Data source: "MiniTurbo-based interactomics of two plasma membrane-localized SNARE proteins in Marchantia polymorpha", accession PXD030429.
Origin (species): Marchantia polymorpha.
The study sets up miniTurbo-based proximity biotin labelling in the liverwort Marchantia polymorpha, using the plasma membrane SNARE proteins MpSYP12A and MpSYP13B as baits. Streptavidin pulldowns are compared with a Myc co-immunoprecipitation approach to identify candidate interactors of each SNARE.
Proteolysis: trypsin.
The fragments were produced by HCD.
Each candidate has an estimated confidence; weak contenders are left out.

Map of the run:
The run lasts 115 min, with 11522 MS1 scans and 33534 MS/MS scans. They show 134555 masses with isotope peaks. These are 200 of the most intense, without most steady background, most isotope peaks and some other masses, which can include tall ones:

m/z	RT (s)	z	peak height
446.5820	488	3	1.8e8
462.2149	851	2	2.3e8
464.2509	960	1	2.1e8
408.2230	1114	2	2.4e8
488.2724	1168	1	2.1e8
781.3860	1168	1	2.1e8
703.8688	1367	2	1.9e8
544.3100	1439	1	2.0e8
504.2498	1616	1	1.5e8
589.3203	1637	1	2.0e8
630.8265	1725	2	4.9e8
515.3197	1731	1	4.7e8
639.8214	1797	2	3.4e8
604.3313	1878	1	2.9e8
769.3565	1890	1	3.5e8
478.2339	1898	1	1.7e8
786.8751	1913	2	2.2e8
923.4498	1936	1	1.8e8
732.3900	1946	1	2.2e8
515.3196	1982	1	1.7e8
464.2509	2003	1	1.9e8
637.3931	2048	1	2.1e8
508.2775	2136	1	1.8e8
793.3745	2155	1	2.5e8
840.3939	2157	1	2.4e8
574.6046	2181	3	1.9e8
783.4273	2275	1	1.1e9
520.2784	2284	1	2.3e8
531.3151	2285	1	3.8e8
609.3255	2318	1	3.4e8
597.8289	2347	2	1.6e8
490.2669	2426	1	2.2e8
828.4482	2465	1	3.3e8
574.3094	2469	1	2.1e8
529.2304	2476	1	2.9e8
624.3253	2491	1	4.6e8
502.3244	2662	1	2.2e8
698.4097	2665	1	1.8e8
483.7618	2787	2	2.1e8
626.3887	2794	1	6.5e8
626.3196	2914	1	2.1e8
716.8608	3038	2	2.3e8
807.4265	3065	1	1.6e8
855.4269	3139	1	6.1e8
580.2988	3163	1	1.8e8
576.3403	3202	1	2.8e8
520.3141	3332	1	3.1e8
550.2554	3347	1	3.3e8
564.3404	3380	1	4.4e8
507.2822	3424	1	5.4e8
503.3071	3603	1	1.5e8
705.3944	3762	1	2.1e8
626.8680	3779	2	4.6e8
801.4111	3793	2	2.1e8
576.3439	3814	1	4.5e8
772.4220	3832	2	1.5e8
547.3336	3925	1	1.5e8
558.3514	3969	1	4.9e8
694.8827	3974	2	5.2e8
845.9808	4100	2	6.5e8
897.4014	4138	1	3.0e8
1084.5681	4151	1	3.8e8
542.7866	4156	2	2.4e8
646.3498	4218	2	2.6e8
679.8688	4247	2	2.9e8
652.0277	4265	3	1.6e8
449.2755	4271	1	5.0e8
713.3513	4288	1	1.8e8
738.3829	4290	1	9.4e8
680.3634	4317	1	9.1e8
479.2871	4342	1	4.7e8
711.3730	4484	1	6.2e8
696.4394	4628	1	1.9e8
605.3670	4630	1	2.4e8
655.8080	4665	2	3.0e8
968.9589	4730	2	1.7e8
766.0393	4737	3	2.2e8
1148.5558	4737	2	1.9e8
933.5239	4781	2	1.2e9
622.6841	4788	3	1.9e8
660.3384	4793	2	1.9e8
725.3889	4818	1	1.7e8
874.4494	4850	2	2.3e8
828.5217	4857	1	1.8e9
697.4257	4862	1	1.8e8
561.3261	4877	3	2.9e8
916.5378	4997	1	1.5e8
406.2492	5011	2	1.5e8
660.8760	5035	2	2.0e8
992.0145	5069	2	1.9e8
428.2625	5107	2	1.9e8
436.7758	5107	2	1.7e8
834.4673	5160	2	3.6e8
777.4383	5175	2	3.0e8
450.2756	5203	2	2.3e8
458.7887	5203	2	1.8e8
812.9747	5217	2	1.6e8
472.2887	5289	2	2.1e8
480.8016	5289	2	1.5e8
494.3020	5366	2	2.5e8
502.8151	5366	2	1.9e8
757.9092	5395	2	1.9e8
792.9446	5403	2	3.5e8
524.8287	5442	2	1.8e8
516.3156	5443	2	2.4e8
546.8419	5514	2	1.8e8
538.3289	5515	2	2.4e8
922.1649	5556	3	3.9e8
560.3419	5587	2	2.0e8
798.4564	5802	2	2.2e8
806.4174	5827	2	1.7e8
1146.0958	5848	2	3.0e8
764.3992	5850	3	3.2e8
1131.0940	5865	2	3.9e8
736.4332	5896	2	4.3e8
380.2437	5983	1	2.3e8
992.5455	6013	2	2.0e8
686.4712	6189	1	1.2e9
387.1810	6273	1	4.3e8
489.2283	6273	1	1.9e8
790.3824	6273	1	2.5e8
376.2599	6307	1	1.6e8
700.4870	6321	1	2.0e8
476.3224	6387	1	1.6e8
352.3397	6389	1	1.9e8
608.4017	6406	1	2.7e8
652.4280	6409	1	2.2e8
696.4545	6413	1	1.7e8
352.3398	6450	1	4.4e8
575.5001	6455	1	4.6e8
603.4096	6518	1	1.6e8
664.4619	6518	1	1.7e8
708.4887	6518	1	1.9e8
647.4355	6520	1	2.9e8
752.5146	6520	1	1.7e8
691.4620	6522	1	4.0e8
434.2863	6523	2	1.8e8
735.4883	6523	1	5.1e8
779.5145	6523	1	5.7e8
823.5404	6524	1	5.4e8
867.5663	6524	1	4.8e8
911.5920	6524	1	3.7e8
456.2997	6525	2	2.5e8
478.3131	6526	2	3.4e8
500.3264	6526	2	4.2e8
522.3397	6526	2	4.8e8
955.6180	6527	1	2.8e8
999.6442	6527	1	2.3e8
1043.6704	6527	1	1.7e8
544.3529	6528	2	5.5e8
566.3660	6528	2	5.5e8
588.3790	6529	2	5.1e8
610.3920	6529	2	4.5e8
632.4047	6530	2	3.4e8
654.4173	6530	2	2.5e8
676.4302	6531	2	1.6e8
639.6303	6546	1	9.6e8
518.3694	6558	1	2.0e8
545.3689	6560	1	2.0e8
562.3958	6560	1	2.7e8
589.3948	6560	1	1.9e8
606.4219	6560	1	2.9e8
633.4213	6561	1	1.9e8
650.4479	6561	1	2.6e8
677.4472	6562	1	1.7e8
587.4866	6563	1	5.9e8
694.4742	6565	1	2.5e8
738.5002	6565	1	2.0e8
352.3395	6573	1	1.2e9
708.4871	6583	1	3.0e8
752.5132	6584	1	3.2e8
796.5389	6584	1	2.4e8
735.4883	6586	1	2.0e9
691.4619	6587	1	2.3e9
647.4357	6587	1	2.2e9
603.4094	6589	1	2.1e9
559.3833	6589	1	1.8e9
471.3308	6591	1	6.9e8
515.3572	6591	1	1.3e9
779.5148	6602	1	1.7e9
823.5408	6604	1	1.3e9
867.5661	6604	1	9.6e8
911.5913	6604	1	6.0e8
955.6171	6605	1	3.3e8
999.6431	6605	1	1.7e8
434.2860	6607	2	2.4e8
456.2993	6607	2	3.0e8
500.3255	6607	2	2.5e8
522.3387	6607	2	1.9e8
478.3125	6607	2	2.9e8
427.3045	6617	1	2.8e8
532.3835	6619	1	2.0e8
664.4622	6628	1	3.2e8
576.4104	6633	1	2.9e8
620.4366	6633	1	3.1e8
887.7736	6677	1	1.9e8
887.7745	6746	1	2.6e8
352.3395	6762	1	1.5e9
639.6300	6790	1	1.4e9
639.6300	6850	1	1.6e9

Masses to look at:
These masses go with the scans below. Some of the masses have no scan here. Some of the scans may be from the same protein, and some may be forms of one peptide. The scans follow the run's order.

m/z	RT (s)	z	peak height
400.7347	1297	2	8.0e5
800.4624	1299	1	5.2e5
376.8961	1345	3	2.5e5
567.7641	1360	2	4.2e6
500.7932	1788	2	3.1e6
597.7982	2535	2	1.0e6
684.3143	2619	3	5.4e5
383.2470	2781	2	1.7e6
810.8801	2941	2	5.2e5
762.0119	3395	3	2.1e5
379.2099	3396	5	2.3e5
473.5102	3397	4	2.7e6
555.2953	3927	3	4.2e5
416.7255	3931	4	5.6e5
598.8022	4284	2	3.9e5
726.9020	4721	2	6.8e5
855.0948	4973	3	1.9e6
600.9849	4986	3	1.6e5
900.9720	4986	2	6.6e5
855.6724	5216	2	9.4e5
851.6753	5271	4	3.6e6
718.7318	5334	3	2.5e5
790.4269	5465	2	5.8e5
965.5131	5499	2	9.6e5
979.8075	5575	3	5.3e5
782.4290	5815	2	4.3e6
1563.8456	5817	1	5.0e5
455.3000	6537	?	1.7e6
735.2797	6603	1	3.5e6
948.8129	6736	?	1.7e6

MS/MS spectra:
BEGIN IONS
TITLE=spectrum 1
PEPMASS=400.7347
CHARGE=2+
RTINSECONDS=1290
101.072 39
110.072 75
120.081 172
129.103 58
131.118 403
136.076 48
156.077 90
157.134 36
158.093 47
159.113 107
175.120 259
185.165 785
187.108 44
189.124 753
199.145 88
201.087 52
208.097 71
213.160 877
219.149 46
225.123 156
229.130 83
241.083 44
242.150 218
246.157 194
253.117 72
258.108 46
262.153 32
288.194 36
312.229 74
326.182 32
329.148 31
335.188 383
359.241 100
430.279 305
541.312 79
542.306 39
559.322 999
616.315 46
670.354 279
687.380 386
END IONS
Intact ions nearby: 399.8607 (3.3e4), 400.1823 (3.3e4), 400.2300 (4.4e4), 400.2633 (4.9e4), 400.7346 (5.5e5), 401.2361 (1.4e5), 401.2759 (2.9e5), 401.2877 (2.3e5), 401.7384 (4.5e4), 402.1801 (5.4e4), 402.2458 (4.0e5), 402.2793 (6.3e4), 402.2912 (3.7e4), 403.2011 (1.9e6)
Best match: IQEAIAR, 99%
Peaks accounted for: 559.322 = y5 | 687.380 = y6 | 335.188 = y6-H2O 2+ | 430.279 = y4 | 670.354 = y6-NH3 | 175.120 = y1 | 242.150 = b2 | 246.157 = y2 | 225.123 = b2-NH3 | 359.241 = y3 | 229.130 = y2-NH3 | 541.312 = y5-H2O | 201.087 = int EA | 158.093 = y1-NH3 | 258.108 = int QE | 101.072 = imm(Q) | 329.148 = int QEA

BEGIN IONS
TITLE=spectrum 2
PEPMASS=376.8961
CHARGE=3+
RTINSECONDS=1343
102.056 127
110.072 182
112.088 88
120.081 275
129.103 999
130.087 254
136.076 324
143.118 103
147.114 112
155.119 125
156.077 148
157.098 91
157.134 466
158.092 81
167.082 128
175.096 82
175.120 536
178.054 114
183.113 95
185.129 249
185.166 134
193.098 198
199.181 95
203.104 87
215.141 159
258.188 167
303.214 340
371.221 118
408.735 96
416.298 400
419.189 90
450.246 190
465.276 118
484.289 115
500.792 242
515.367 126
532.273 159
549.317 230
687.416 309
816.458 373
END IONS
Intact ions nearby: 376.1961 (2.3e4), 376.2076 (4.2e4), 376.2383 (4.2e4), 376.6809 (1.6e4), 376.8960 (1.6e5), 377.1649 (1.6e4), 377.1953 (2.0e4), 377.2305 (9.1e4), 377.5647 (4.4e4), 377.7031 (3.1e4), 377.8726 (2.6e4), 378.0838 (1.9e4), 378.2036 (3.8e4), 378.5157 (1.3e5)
Best match: KALEGDVIKR, 99%
Peaks accounted for: 175.120 = y1 | 416.298 = y3 | 816.458 = y7 | 303.214 = y2 | 687.416 = y6 | 500.792 = y9 2+ | 258.188 = y4 2+ | 102.056 = imm(E) | 515.367 = y4 | 371.221 = parent-NH3 3+ | 465.276 = y8 2+ | 408.735 = y7 2+ | 183.113 = b2-NH3 | 112.088 = imm(R-NH3) | 158.092 = y1-NH3

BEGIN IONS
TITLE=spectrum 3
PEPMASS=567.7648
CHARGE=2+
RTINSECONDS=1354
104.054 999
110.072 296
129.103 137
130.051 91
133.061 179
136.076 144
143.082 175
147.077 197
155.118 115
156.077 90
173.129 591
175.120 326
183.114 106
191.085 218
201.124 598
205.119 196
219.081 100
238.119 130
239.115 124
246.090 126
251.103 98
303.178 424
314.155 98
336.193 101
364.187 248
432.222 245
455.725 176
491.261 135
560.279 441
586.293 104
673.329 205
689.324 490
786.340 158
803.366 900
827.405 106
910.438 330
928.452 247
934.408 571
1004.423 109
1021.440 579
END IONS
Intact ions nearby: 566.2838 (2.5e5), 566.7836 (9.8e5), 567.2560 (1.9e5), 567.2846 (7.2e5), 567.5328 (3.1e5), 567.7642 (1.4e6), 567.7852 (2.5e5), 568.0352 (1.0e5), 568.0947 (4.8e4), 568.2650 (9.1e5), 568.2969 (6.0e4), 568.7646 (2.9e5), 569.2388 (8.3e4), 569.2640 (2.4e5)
Best match: LSMNEQEQR, 99%
Peaks accounted for: 104.054 = imm(M) | 803.366 = y6 | 201.124 = b2 | 173.129 = a2 | 1021.440 = y8 | 934.408 = y7 | 689.324 = y5 | 560.279 = y4 | 303.178 = y2 | 175.120 = y1 | 432.222 = y3 | 191.085 = int SM-CO | 786.340 = y6-NH3 | 246.090 = int MN | 183.114 = b2-H2O | 219.081 = int SM | 314.155 = b3-H2O

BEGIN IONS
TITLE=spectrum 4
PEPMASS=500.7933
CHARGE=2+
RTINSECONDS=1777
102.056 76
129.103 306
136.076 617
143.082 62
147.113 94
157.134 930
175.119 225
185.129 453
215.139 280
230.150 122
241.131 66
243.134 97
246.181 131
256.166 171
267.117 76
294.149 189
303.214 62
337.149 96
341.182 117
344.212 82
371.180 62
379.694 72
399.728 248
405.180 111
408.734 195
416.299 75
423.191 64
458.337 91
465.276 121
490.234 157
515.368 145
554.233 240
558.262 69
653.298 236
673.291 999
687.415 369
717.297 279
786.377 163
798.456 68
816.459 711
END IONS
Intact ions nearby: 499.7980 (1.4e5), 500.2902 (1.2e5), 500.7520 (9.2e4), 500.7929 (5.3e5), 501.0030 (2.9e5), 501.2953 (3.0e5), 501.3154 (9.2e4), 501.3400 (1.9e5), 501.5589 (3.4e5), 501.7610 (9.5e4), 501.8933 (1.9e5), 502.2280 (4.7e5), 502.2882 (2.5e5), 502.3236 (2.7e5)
Against scan 2, the neutral mass is about 128.09 Da lighter. Shared peaks include scan 2's y1, y2, y3, y4, y6, y7, y7 2+ and y8 2+.
Best match: ALEGDVIKR, 99%
Peaks accounted for: 157.134 = a2 | 816.459 = y7 | 185.129 = b2 | 687.415 = y6 | 215.139 = int LE-CO | 399.728 = y7-H2O 2+ | 175.119 = y1 | 408.734 = y7 2+ | 515.368 = y4 | 465.276 = y8 2+ | 243.134 = int LE | 344.212 = y6 2+ | 102.056 = imm(E) | 416.299 = y3 | 303.214 = y2
Likely interfering peptide: TREGNDLYMEM(ox)K [z=3] - 147.113 = y1 | 294.149 = y2 | 423.191 = y3 | 554.233 = y4 | 558.262 = b5 | 673.291 = b6 | 717.297 = y5 | 786.377 = b7

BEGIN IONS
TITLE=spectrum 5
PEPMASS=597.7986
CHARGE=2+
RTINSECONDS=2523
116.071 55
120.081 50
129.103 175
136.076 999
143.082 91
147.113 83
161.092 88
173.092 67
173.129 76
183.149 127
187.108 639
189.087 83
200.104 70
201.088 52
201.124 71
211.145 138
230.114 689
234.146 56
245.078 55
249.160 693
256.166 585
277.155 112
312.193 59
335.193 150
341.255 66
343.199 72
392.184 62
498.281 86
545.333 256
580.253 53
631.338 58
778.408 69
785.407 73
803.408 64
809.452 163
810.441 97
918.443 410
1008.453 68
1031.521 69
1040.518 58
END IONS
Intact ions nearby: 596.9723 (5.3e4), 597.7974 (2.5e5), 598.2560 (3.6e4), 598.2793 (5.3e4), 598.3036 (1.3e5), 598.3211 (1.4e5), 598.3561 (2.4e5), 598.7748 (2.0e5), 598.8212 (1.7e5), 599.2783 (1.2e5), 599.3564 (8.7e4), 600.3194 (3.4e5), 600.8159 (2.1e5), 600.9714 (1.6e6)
Best match: YLDEEPITSK, 99%
Peaks accounted for: 136.076 = imm(Y) | 249.160 = a2 | 918.443 = y8 | 545.333 = y5 | 129.103 = y1-H2O | 335.193 = y3 | 211.145 = int PI | 183.149 = int PI-CO | 277.155 = b2 | 161.092 = int TS-CO | 147.113 = y1 | 189.087 = int TS | 785.407 = y7-H2O | 1031.521 = y9 | 803.408 = y7 | 392.184 = b3 | 312.193 = int PIT | 234.146 = y2 | 245.078 = int DE

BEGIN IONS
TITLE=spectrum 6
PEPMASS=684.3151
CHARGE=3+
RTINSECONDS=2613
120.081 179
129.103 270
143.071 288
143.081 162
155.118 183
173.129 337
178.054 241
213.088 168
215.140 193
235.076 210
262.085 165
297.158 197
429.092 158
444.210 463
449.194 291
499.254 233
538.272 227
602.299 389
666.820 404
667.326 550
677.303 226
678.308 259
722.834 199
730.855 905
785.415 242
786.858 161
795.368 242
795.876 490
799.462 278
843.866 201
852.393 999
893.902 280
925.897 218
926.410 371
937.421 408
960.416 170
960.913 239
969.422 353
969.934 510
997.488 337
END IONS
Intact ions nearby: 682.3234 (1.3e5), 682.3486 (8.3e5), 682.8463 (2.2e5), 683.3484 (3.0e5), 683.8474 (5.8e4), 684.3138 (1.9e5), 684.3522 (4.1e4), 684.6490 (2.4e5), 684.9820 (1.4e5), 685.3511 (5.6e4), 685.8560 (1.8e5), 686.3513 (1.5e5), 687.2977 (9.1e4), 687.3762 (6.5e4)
Best match: LSM(ox)NEQEQRLEIDC(cam)NR, 99%
Peaks accounted for: 852.393 = y13 2+ | 730.855 = y11 2+ | 667.326 = y10 2+ isotope | 937.421 = y15-CH4SO 2+ | 666.820 = y10 2+ | 602.299 = y9 2+ | 969.422 = y15 2+ | 173.129 = a2 | 449.194 = y3 | 678.308 = parent-H2O 3+ | 795.368 = y12 2+ | 960.913 = y15-NH3 2+ | 538.272 = y8 2+ | 677.303 = y5 | 925.897 = y14 2+ | 235.076 = int SM(ox) | 843.866 = y13-NH3 2+ | 960.416 = y15-H2O 2+ | 262.085 = int M(ox)N | 786.858 = y12-NH3 2+

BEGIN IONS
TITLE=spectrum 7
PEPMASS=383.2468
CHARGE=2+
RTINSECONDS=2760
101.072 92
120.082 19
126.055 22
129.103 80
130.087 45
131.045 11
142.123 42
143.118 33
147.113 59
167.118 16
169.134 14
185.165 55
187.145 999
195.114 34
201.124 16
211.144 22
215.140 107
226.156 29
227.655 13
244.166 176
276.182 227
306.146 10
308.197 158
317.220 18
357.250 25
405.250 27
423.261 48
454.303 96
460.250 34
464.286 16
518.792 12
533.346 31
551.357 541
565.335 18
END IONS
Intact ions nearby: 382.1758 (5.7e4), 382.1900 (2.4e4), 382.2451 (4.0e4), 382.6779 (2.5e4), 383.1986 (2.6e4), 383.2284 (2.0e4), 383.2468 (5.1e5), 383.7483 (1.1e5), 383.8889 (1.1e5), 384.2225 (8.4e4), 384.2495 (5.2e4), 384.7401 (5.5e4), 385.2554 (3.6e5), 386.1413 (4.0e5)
Best match: TIPPLPK, 98%
Peaks accounted for: 187.145 = a2 | 551.357 = y5 | 276.182 = y5 2+ | 244.166 = y2 | 308.197 = int IPP | 215.140 = b2 | 454.303 = y4 | 129.103 = y1-H2O | 147.113 = y1 | 130.087 = y1-NH3 | 195.114 = int PP | 226.156 = y2-H2O | 405.250 = int PPLP | 357.250 = y3 | 211.144 = int IP | 167.118 = int PP-CO | 227.655 = y4 2+

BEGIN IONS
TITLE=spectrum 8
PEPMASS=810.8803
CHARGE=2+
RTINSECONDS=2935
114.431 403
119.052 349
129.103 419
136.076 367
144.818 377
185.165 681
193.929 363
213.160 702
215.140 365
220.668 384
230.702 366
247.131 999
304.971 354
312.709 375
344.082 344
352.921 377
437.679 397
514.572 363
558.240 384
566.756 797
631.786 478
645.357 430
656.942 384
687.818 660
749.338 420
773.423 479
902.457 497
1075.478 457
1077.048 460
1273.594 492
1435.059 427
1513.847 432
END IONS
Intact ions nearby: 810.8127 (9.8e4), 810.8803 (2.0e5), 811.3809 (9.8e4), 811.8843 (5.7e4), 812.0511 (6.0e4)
Best match: LSM(ox)NEQEQRLEID, 99%
Peaks accounted for: 247.131 = y2 | 566.756 = b9 2+ | 687.818 = b11 2+ | 902.457 = y7 | 1273.594 = y10 | 773.423 = y6 | 645.357 = y5 | 558.240 = b9-NH3 2+

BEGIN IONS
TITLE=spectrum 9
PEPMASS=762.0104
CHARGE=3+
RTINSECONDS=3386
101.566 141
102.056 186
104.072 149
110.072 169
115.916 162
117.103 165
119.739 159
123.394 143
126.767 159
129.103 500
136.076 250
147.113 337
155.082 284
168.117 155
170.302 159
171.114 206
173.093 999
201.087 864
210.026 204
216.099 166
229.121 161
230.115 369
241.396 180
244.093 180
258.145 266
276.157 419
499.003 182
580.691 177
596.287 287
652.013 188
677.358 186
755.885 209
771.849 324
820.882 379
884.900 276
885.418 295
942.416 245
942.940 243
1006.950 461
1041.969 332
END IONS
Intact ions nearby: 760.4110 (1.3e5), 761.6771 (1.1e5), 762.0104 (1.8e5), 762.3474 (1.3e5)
Best match: AEAGADGAVETFC(cam)SQREIDEK via the M+1 peak, 90%
Peaks accounted for: 173.093 = a2 | 201.087 = b2 | 129.103 = y1-H2O | 276.157 = y2 | 820.882 = y13 2+ | 147.113 = y1 | 1041.969 = y19 2+ | 884.900 = y15 2+ | 258.145 = y2-H2O | 942.416 = y16 2+ | 102.056 = imm(E) | 244.093 = int GAD

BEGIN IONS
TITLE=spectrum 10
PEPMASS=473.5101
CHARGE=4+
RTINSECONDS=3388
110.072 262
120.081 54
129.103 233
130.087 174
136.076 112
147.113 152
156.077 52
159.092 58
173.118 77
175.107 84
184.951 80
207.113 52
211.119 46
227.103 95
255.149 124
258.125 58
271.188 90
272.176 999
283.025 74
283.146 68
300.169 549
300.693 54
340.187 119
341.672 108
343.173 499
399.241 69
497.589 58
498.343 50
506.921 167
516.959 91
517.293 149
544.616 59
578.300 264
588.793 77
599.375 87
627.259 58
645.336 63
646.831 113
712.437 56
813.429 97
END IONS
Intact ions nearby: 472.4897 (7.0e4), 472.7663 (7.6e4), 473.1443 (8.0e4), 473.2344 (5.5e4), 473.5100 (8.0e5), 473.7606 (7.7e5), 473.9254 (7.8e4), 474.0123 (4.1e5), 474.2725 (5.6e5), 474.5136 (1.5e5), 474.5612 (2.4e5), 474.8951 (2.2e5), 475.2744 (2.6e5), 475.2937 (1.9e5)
Best match: ARDPPRVTFDHPELIK, 90%
Peaks accounted for: 343.173 = b3 | 578.300 = b10 2+ | 110.072 = imm(H) | 129.103 = y1-H2O | 130.087 = y1-NH3 | 506.921 = b13 3+ | 147.113 = y1 | 517.293 = y13 3+ isotope | 340.187 = int PEL | 646.831 = b11 2+ | 516.959 = y13 3+ | 599.375 = y5 | 544.616 = b14 3+ | 120.081 = imm(F) | 211.119 = b2-NH3

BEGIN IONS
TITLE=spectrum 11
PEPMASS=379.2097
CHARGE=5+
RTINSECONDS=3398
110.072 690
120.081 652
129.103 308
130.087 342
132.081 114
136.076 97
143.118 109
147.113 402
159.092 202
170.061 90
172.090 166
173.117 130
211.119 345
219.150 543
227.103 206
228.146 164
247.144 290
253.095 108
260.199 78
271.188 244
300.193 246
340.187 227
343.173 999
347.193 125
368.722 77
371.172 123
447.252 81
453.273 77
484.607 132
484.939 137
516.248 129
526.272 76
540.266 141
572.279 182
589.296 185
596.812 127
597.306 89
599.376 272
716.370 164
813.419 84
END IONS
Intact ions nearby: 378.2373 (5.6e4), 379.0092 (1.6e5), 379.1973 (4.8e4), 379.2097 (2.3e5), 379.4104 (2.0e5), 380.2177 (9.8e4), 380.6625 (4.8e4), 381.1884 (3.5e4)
Best match: ARDPPRVTFDHPELIK via the M+1 peak, 99%
Peaks accounted for: 343.173 = b3 | 110.072 = imm(H) | 120.081 = imm(F) | 147.113 = y1 | 211.119 = b2-NH3 | 130.087 = y1-NH3 | 129.103 = y1-H2O | 599.376 = y5 | 300.193 = y5 2+ | 340.187 = int PEL | 227.103 = int PE | 172.090 = b3 2+ | 228.146 = b2 | 716.370 = int PRVTFD | 484.939 = y12 3+ isotope | 484.607 = y12 3+ | 347.193 = b6 2+ | 253.095 = int DH | 447.252 = b8 2+ | 260.199 = y2 | 368.722 = y6 2+ | 453.273 = int PELI

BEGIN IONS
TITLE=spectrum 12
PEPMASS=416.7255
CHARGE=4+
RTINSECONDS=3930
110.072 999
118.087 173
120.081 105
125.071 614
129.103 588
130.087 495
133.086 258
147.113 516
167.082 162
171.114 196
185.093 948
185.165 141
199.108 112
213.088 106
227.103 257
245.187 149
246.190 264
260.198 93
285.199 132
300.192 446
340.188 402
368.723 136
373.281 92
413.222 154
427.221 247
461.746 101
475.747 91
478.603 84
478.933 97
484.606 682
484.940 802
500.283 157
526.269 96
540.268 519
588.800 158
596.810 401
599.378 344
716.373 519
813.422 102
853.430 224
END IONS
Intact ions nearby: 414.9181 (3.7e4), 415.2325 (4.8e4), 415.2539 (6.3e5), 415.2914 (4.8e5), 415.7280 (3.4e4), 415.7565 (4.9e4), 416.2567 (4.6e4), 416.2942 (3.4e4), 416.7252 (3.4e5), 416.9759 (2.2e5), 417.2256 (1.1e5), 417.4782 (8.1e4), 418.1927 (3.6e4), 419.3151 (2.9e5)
Best match: DPPRVTFDHPELIK, 99%
Peaks accounted for: 110.072 = imm(H) | 185.093 = a2 | 484.940 = y12 3+ isotope | 484.606 = y12 3+ | 129.103 = y1-H2O | 716.373 = int PRVTFD | 147.113 = y1 | 130.087 = y1-NH3 | 300.192 = y5 2+ | 340.188 = int PEL | 599.378 = y5 | 227.103 = int PE | 368.723 = y6 2+ | 199.108 = int PE-CO | 213.088 = b2 | 120.081 = imm(F) | 813.422 = b7 | 260.198 = y2 | 373.281 = y3

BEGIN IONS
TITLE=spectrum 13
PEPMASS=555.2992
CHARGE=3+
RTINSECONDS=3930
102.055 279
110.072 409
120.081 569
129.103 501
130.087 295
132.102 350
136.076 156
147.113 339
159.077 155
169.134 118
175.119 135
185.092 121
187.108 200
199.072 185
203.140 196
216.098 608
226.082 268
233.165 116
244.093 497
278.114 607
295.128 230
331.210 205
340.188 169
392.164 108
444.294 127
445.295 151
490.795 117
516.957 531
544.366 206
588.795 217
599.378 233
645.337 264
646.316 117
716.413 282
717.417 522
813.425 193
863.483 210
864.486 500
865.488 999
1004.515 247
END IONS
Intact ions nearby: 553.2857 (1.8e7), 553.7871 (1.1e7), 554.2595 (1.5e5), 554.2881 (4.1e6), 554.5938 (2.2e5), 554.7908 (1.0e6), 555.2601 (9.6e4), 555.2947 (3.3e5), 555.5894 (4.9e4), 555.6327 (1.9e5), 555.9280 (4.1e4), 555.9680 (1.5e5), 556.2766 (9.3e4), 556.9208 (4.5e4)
Same neutral mass as scan 12, in a different charge state and at about the same time. Shared peaks include that scan's b7, y1 and y5.
Best match: DPPRVTFDHPELIK, 90%
Peaks accounted for: 120.081 = imm(F) | 516.957 = y13 3+ | 129.103 = y1-H2O | 110.072 = imm(H) | 147.113 = y1 | 130.087 = y1-NH3 | 102.055 = imm(E) | 599.378 = y5 | 813.425 = b7 | 185.092 = a2 | 646.316 = b11 2+

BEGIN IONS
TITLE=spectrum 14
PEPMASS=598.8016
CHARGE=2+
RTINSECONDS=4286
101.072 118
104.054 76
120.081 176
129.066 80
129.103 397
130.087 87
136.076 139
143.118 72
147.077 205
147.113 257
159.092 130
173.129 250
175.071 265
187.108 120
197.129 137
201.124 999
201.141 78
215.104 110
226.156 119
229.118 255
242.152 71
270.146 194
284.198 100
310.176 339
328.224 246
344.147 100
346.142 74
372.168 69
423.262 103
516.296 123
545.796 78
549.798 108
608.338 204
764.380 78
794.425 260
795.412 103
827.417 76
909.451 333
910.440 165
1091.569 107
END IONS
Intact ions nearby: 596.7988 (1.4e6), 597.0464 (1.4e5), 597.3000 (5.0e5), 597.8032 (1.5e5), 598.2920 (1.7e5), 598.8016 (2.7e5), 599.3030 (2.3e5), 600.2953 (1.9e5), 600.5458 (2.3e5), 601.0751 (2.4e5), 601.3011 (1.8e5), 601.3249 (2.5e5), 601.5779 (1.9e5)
Best match: SSIDWGQIYK, 99%
Peaks accounted for: 129.103 = y1-H2O | 310.176 = y2 | 909.451 = y7 | 175.071 = b2 | 794.425 = y6 | 147.113 = y1 | 147.077 = a2 | 608.338 = y5 | 270.146 = b3-H2O | 136.076 = imm(Y) | 159.092 = imm(W) | 101.072 = imm(Q) | 1091.569 = y9-H2O | 423.262 = y3 | 130.087 = y1-NH3 | 372.168 = int WGQ

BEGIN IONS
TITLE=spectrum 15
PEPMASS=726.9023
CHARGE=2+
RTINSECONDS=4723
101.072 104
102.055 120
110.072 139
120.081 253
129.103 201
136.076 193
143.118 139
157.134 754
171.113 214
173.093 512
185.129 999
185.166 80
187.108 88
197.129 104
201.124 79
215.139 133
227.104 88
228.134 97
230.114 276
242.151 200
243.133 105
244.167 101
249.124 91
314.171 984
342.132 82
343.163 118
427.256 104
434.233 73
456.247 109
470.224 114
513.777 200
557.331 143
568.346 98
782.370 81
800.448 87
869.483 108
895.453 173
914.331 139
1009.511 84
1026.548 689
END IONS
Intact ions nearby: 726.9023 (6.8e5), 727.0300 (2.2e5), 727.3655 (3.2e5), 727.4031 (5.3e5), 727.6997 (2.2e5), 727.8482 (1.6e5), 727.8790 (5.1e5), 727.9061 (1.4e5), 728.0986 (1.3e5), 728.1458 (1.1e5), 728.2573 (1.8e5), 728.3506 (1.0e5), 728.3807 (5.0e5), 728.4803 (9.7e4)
Best match: AIELPEDKPTNLL, 80%; or another sequence or form, 20%
Peaks accounted for: 185.129 = b2 | 314.171 = b3 | 157.134 = a2 | 1026.548 = y9 | 513.777 = y9 2+ | 557.331 = y5 | 215.139 = int IE-CO | 102.055 = imm(E) | 470.224 = int PEDK | 456.247 = y8-H2O 2+ | 243.133 = int IE | 427.256 = b4 | 228.134 = int NL | 227.104 = int PE | 800.448 = y7 | 342.132 = int PED

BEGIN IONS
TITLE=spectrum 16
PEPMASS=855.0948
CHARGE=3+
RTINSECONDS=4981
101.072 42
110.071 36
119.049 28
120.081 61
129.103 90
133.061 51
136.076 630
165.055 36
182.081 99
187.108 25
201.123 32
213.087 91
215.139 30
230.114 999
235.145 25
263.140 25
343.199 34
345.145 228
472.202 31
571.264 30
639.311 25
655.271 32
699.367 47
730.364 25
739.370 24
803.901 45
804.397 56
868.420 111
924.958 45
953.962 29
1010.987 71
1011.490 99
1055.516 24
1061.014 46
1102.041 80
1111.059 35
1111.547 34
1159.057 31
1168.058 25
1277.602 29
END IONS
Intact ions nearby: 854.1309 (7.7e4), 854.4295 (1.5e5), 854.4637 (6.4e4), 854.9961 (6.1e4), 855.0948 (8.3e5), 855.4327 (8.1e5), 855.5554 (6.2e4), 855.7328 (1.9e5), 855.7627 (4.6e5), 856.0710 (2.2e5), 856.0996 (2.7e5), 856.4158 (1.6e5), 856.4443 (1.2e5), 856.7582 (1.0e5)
Best match: KGAQFTHYTSGVSLEELGDVTLPN, 90%
Peaks accounted for: 230.114 = y2 | 136.076 = imm(Y) | 868.420 = b16 2+ | 1011.490 = b19 2+ isotope | 213.087 = y2-NH3 | 1102.041 = b21-H2O 2+ | 1010.987 = b19 2+ | 120.081 = b3-H2O 2+ | 804.397 = b15 2+ isotope | 133.061 = y1 | 924.958 = b17 2+ | 803.901 = b15 2+ | 101.072 = imm(Q) | 110.071 = imm(H) | 1111.059 = b21 2+ | 343.199 = y3 | 201.123 = int SL | 1159.057 = b22-NH3 2+ | 215.139 = int TL | 1277.602 = b12 | 187.108 = int VS | 639.311 = b12 2+ | 730.364 = b14-H2O 2+ | 739.370 = b14 2+

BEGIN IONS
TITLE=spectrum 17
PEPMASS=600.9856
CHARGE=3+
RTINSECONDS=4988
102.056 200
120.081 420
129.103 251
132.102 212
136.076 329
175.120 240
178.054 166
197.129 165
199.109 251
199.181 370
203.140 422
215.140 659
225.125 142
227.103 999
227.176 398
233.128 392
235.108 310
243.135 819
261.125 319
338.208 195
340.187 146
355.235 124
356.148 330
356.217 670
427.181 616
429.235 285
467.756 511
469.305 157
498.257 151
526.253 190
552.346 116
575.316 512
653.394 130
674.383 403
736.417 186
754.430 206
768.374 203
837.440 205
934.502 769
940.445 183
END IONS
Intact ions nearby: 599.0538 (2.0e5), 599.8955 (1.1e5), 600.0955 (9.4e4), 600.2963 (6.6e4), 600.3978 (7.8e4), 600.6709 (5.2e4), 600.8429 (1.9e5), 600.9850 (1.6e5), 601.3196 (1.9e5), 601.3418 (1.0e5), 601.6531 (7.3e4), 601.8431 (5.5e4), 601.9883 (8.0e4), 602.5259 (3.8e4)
Best match: ELVPEEAVPYVGETLR, 90%
Peaks accounted for: 243.135 = b2 | 934.502 = y8 | 215.140 = a2 | 427.181 = int PEEA | 575.316 = y5 | 467.756 = y8 2+ | 674.383 = y6 | 356.148 = int PEE | 136.076 = imm(Y) | 175.120 = y1 | 837.440 = y7 | 768.374 = b7 | 102.056 = a1 | 526.253 = int PEEAV | 225.125 = b2-H2O

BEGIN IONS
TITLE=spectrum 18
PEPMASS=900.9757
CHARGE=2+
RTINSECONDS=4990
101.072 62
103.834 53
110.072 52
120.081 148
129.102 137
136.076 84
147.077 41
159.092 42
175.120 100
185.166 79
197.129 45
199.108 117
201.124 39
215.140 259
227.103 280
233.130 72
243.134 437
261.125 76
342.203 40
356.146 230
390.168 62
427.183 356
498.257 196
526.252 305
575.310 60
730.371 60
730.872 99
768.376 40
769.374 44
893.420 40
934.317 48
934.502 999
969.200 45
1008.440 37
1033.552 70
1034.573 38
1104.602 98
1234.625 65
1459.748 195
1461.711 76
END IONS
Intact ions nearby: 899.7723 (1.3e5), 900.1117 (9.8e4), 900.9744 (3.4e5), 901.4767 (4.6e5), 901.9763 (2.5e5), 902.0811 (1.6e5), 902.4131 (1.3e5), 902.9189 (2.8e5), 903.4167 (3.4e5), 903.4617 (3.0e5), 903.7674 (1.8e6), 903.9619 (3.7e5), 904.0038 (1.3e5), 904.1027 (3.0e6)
The same neutral mass as scan 17, at another charge and at about the same time. The peaks in common include scan 17's b2, b7, y1, y5 and y8.
Best match: ELVPEEAVPYVGETLR, 90%
Peaks accounted for: 934.502 = y8 | 243.134 = b2 | 427.183 = int PEEA | 526.252 = int PEEAV | 227.103 = int PE | 215.140 = a2 | 356.146 = int PEE | 1459.748 = y13 | 199.108 = int PE-CO | 175.120 = y1 | 730.872 = y13 2+ isotope | 1104.602 = y10 | 136.076 = imm(Y) | 261.125 = int PY | 233.130 = int PY-CO | 1033.552 = y9 | 575.310 = y5 | 730.371 = y13 2+ | 197.129 = int VP | 342.203 = b3 | 768.376 = b7

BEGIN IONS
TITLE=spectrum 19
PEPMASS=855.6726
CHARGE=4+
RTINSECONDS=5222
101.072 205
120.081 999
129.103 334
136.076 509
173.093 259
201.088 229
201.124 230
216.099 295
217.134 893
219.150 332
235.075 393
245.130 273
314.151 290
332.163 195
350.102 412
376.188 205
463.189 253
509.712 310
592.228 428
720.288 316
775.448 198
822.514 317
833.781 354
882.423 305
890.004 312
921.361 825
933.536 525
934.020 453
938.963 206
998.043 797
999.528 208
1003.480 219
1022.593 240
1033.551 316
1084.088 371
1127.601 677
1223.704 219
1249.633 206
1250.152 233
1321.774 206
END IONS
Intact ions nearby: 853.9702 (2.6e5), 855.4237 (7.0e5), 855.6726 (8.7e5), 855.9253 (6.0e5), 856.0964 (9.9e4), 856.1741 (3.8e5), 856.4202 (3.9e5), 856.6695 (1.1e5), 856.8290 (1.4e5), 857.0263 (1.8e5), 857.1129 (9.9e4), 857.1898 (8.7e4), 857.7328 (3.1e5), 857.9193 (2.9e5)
Best match: M(ox)SDLEQSNPFSTAESASAEVVSLEAPIKHVTK via the M+1 peak, 99%
Peaks accounted for: 120.081 = imm(F) | 217.134 = int PF-CO | 921.361 = b8 | 998.043 = y19 2+ | 1127.601 = y22 2+ | 933.536 = y18 2+ | 592.228 = b5 | 350.102 = b3 | 235.075 = b2 | 1084.088 = y21 2+ | 129.103 = y1-H2O | 822.514 = y7 | 720.288 = b6 | 1033.551 = y20 2+ | 890.004 = y17 2+ | 216.099 = int QS | 314.151 = int PFS-H2O | 245.130 = int PF | 173.093 = int TA | 463.189 = b4 | 1022.593 = y9 | 201.124 = int SL | 201.088 = int AE | 1321.774 = y12 | 101.072 = imm(Q) | 775.448 = y14 2+ | 332.163 = int PFS

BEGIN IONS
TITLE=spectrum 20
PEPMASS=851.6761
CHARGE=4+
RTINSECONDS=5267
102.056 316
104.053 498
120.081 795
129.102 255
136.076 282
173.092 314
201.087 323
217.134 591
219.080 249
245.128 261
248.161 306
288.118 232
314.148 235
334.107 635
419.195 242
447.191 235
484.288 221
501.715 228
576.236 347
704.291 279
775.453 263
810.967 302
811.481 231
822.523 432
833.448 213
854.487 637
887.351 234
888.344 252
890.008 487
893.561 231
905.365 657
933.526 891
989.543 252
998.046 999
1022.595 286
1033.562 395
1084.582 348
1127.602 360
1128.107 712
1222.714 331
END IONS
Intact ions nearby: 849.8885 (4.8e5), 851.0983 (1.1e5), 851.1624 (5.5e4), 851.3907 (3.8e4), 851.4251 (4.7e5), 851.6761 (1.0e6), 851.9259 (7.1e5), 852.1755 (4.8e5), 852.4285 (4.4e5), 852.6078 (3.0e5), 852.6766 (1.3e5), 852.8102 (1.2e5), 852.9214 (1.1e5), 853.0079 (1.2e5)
Best match: MSDLEQSNPFSTAESASAEVVSLEAPIKHVTK via the M+1 peak, 99%
Peaks accounted for: 998.046 = y19 2+ | 933.526 = y18 2+ | 120.081 = imm(F) | 1128.107 = y22 2+ isotope | 905.365 = b8 | 854.487 = y16 2+ | 334.107 = b3 | 217.134 = int PF-CO | 104.053 = imm(M) | 890.008 = y17 2+ | 822.523 = y7 | 1033.562 = y20 2+ | 1127.602 = y22 2+ | 576.236 = b5 | 1222.714 = y11 | 201.087 = int AE | 102.056 = imm(E) | 173.092 = int TA | 248.161 = y2 | 810.967 = y15 2+ | 1022.595 = y9 | 704.291 = b6 | 775.453 = y14 2+ | 245.128 = int PF | 129.102 = y1-H2O | 888.344 = b8-NH3 | 989.543 = y19-NH3 2+ | 219.080 = b2 | 419.195 = a4 | 447.191 = b4 | 887.351 = b8-H2O | 288.118 = int AES | 893.561 = y8 | 484.288 = y4 | 833.448 = y24 3+

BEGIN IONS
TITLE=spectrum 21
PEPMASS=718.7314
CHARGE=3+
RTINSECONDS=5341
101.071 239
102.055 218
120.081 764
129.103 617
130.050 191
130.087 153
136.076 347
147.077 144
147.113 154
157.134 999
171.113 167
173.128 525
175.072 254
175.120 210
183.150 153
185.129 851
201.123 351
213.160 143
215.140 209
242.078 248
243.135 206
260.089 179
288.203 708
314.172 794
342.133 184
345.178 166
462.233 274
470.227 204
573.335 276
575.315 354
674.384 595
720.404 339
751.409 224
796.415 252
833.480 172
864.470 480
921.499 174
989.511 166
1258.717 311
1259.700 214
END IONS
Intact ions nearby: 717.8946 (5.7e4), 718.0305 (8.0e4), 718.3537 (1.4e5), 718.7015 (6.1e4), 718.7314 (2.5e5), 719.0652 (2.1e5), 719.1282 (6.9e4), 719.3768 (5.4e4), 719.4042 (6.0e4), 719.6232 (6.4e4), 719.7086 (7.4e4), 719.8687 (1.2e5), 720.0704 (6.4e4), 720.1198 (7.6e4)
Best match: AIELPEDKPTNLLFAVDIR, 99%
Peaks accounted for: 157.134 = a2 | 185.129 = b2 | 314.172 = b3 | 120.081 = imm(F) | 288.203 = y2 | 864.470 = y15 2+ | 720.404 = y6 | 1258.717 = y11 | 573.335 = y5 | 102.055 = imm(E) | 175.120 = y1 | 215.140 = int IE-CO | 243.135 = int IE | 470.227 = int PEDK | 833.480 = y7 | 171.113 = int AV

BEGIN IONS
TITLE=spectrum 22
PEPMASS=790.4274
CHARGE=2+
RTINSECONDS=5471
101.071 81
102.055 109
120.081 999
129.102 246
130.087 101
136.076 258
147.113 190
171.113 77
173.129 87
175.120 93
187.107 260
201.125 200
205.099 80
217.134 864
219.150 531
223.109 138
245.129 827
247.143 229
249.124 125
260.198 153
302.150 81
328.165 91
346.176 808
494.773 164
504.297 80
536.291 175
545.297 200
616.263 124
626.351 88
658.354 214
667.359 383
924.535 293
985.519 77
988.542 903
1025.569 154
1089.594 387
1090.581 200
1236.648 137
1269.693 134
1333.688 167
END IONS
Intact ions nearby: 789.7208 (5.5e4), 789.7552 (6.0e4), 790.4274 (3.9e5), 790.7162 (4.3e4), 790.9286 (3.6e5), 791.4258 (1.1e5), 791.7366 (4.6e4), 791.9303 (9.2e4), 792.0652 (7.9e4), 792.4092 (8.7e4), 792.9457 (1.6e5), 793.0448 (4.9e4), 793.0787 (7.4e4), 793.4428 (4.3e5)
Best match: VFPFTPEM(ox)IEILK, 99%
Peaks accounted for: 120.081 = imm(F) | 988.542 = y8 | 217.134 = int FP-CO | 245.129 = int FP | 346.176 = int PFT | 219.150 = a2 | 1089.594 = y9 | 667.359 = y11 2+ | 924.535 = y8-CH4SO | 129.102 = y1-H2O | 247.143 = b2 | 658.354 = y11-H2O 2+ | 545.297 = y9 2+ | 147.113 = y1 | 536.291 = y9-H2O 2+ | 1333.688 = y11 | 494.773 = y8 2+ | 260.198 = y2 | 1236.648 = y10 | 249.124 = int FT | 616.263 = int PEM(ox)IE | 102.055 = imm(E) | 130.087 = y1-NH3 | 328.165 = int PFT-H2O

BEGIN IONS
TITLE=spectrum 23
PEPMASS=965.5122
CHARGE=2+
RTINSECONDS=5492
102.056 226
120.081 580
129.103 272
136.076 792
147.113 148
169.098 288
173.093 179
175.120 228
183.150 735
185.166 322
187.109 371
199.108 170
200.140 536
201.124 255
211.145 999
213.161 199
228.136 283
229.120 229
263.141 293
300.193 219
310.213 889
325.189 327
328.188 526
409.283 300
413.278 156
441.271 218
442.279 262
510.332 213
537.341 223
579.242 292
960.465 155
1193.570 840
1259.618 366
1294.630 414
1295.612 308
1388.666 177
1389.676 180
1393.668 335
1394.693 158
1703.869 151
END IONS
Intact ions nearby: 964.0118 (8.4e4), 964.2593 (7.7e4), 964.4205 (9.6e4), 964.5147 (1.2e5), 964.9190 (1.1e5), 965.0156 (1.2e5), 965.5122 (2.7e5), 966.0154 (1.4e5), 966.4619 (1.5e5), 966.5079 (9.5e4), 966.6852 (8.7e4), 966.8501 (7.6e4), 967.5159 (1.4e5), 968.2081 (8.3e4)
Best match: NLPIVVTPSQLEEEFSK, 90%
Peaks accounted for: 310.213 = int PIV | 1193.570 = y10 | 120.081 = imm(F) | 200.140 = a2 | 1294.630 = y11 | 1393.668 = y12 | 325.189 = b3 | 409.283 = int PIVV | 228.136 = b2 | 129.103 = y1-H2O | 102.056 = imm(E) | 537.341 = b5 | 300.193 = int VVT | 510.332 = int PIVVT | 413.278 = int IVVT | 147.113 = y1

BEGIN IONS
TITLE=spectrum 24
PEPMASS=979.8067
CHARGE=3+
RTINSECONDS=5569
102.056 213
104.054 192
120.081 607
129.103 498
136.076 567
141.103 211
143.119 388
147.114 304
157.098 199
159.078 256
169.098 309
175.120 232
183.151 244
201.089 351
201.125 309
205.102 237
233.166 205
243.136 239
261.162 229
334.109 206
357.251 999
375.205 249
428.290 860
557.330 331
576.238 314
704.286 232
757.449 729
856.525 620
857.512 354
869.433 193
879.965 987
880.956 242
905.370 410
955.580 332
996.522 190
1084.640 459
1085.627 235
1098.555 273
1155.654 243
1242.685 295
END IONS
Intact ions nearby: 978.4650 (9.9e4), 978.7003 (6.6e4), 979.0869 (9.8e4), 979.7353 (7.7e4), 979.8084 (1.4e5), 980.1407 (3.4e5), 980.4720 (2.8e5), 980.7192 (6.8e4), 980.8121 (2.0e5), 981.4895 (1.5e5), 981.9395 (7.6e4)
Best match: MSDLEQSNPFSTAESASAEVVSLEAPIK, 99%
Peaks accounted for: 357.251 = y3 | 428.290 = y4 | 757.449 = y7 | 856.525 = y8 | 120.081 = imm(F) | 129.103 = y1-H2O | 1084.640 = y10 | 905.370 = b8 | 201.089 = int AE | 955.580 = y9 | 557.330 = y5 | 576.238 = b5 | 201.125 = int SL | 169.098 = int AP | 147.114 = y1 | 1242.685 = y12 | 159.078 = int SA | 1155.654 = y11 | 243.136 = int LE | 704.286 = b6 | 102.056 = imm(E) | 141.103 = int AP-CO | 334.109 = b3 | 104.054 = imm(M)

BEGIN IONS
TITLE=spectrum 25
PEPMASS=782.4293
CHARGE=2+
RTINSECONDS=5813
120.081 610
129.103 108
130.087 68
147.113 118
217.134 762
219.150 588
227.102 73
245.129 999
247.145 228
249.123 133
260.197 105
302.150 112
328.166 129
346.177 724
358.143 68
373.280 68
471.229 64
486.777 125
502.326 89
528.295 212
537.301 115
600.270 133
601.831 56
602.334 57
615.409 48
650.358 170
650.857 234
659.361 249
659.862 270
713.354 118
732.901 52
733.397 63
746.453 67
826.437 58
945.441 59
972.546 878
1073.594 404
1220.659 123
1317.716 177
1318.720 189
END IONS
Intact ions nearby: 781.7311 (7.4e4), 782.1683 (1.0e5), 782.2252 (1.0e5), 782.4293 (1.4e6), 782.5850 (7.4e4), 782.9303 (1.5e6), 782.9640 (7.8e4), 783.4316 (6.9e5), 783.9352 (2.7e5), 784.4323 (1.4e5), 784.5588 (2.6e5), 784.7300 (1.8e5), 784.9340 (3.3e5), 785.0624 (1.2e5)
Against scan 22, this peptide measures about 16.00 Da lighter. Recurring here: scan 22's b2, y1 and y2. Shifted by that mass, divided by the ion's charge: that scan's y8 to 972.546, y8 2+ to 486.777, y9 to 1073.594, y9 2+ to 537.301, y10 to 1220.659.
Best match: VFPFTPEMIEILK, 99%
Peaks accounted for: 245.129 = int FP | 972.546 = y8 | 217.134 = int FP-CO | 346.177 = int PFT | 120.081 = imm(F) | 219.150 = a2 | 1073.594 = y9 | 659.862 = y11 2+ isotope | 659.361 = y11 2+ | 650.857 = y11-H2O 2+ isotope | 247.145 = b2 | 528.295 = y9-H2O 2+ | 1318.720 = y11 isotope | 1317.716 = y11 | 650.358 = y11-H2O 2+ | 249.123 = int FT | 600.270 = int PEMIE | 328.166 = int PFT-H2O | 486.777 = y8 2+ | 1220.659 = y10 | 147.113 = y1 | 713.354 = int PEMIEI | 537.301 = y9 2+ | 129.103 = y1-H2O | 260.197 = y2 | 502.326 = y4 | 227.102 = int PE | 358.143 = int PEM | 130.087 = y1-NH3 | 373.280 = y3 | 746.453 = y6 | 471.229 = int PEMI | 733.397 = y12 2+ isotope | 602.334 = y10-H2O 2+ isotope | 601.831 = y10-H2O 2+ | 732.901 = y12 2+ | 615.409 = y5

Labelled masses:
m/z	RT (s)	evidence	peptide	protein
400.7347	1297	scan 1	IQEAIAR	Uncharacterized protein (A0A176WIN3)
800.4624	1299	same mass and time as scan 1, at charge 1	IQEAIAR	Uncharacterized protein (A0A176WIN3)
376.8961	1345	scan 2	KALEGDVIKR	Uncharacterized protein (A0A176WIN3)
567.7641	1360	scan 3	LSMNEQEQR	Uncharacterized protein (A0A176WIN3)
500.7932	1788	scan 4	ALEGDVIKR	Uncharacterized protein (A0A176WIN3)
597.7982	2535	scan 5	YLDEEPITSK	NTF2 domain-containing protein (A0A176WNK1)
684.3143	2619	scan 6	LSM(ox)NEQEQRLEIDC(cam)NR	Uncharacterized protein (A0A176WIN3)
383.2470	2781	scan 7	TIPPLPK	Uncharacterized protein (A0A176WIN3)
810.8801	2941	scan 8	LSM(ox)NEQEQRLEID	Uncharacterized protein (A0A176WIN3)
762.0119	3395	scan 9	AEAGADGAVETFC(cam)SQREIDEK via the M+1 peak	NTF2 domain-containing protein (A0A176WNK1)
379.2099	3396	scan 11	ARDPPRVTFDHPELIK via the M+1 peak	Uncharacterized protein (A0A176WIN3)
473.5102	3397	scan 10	ARDPPRVTFDHPELIK	Uncharacterized protein (A0A176WIN3)
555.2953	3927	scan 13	DPPRVTFDHPELIK	Uncharacterized protein (A0A176WIN3)
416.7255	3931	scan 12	DPPRVTFDHPELIK	Uncharacterized protein (A0A176WIN3)
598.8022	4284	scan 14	SSIDWGQIYK	Uncharacterized protein (A0A176WIN3)
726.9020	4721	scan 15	AIELPEDKPTNLL (uncertain)	Uncharacterized protein (A0A176WIN3), if the peptide is right
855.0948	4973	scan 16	KGAQFTHYTSGVSLEELGDVTLPN	Uncharacterized protein (A0A176WIN3)
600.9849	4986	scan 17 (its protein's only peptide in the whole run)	ELVPEEAVPYVGETLR	Uroporphyrinogen decarboxylase (A0A176WS67) (rests on one peptide)
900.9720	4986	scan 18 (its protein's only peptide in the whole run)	ELVPEEAVPYVGETLR	Uroporphyrinogen decarboxylase (A0A176WS67) (rests on one peptide)
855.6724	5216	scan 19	M(ox)SDLEQSNPFSTAESASAEVVSLEAPIKHVTK via the M+1 peak	Uncharacterized protein (A0A176WIN3)
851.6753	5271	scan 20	MSDLEQSNPFSTAESASAEVVSLEAPIKHVTK via the M+1 peak	Uncharacterized protein (A0A176WIN3)
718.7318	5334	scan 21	AIELPEDKPTNLLFAVDIR	Uncharacterized protein (A0A176WIN3)
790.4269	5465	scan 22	VFPFTPEM(ox)IEILK	Uncharacterized protein (A0A176WIN3)
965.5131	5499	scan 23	NLPIVVTPSQLEEEFSK	NTF2 domain-containing protein (A0A176WNK1)
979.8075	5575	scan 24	MSDLEQSNPFSTAESASAEVVSLEAPIK	Uncharacterized protein (A0A176WIN3)
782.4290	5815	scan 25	VFPFTPEMIEILK	Uncharacterized protein (A0A176WIN3)
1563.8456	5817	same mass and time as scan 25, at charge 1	VFPFTPEMIEILK	Uncharacterized protein (A0A176WIN3)
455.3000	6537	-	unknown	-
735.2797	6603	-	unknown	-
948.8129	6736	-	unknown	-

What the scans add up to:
- Scans 1, 2, 3, 4, 6, 7, 8, 10, 11, 12, 13, 14, 16, 19, 20, 21, 22, 24 and 25: 15 peptides of Uncharacterized protein (AXG93_3468s1000, A0A176WIN3). These scans cover residues 89-128, 207-267, 269-278, 296-314, 317-323, 354-360 and 368-377 of its 472 residues. Scan 15 may belong here too.
- Scans 5, 9 and 23: 3 peptides of NTF2 domain-containing protein (AXG93_1593s1500, A0A176WNK1). These scans cover residues 50-70, 136-145 and 323-339 of its 523 residues.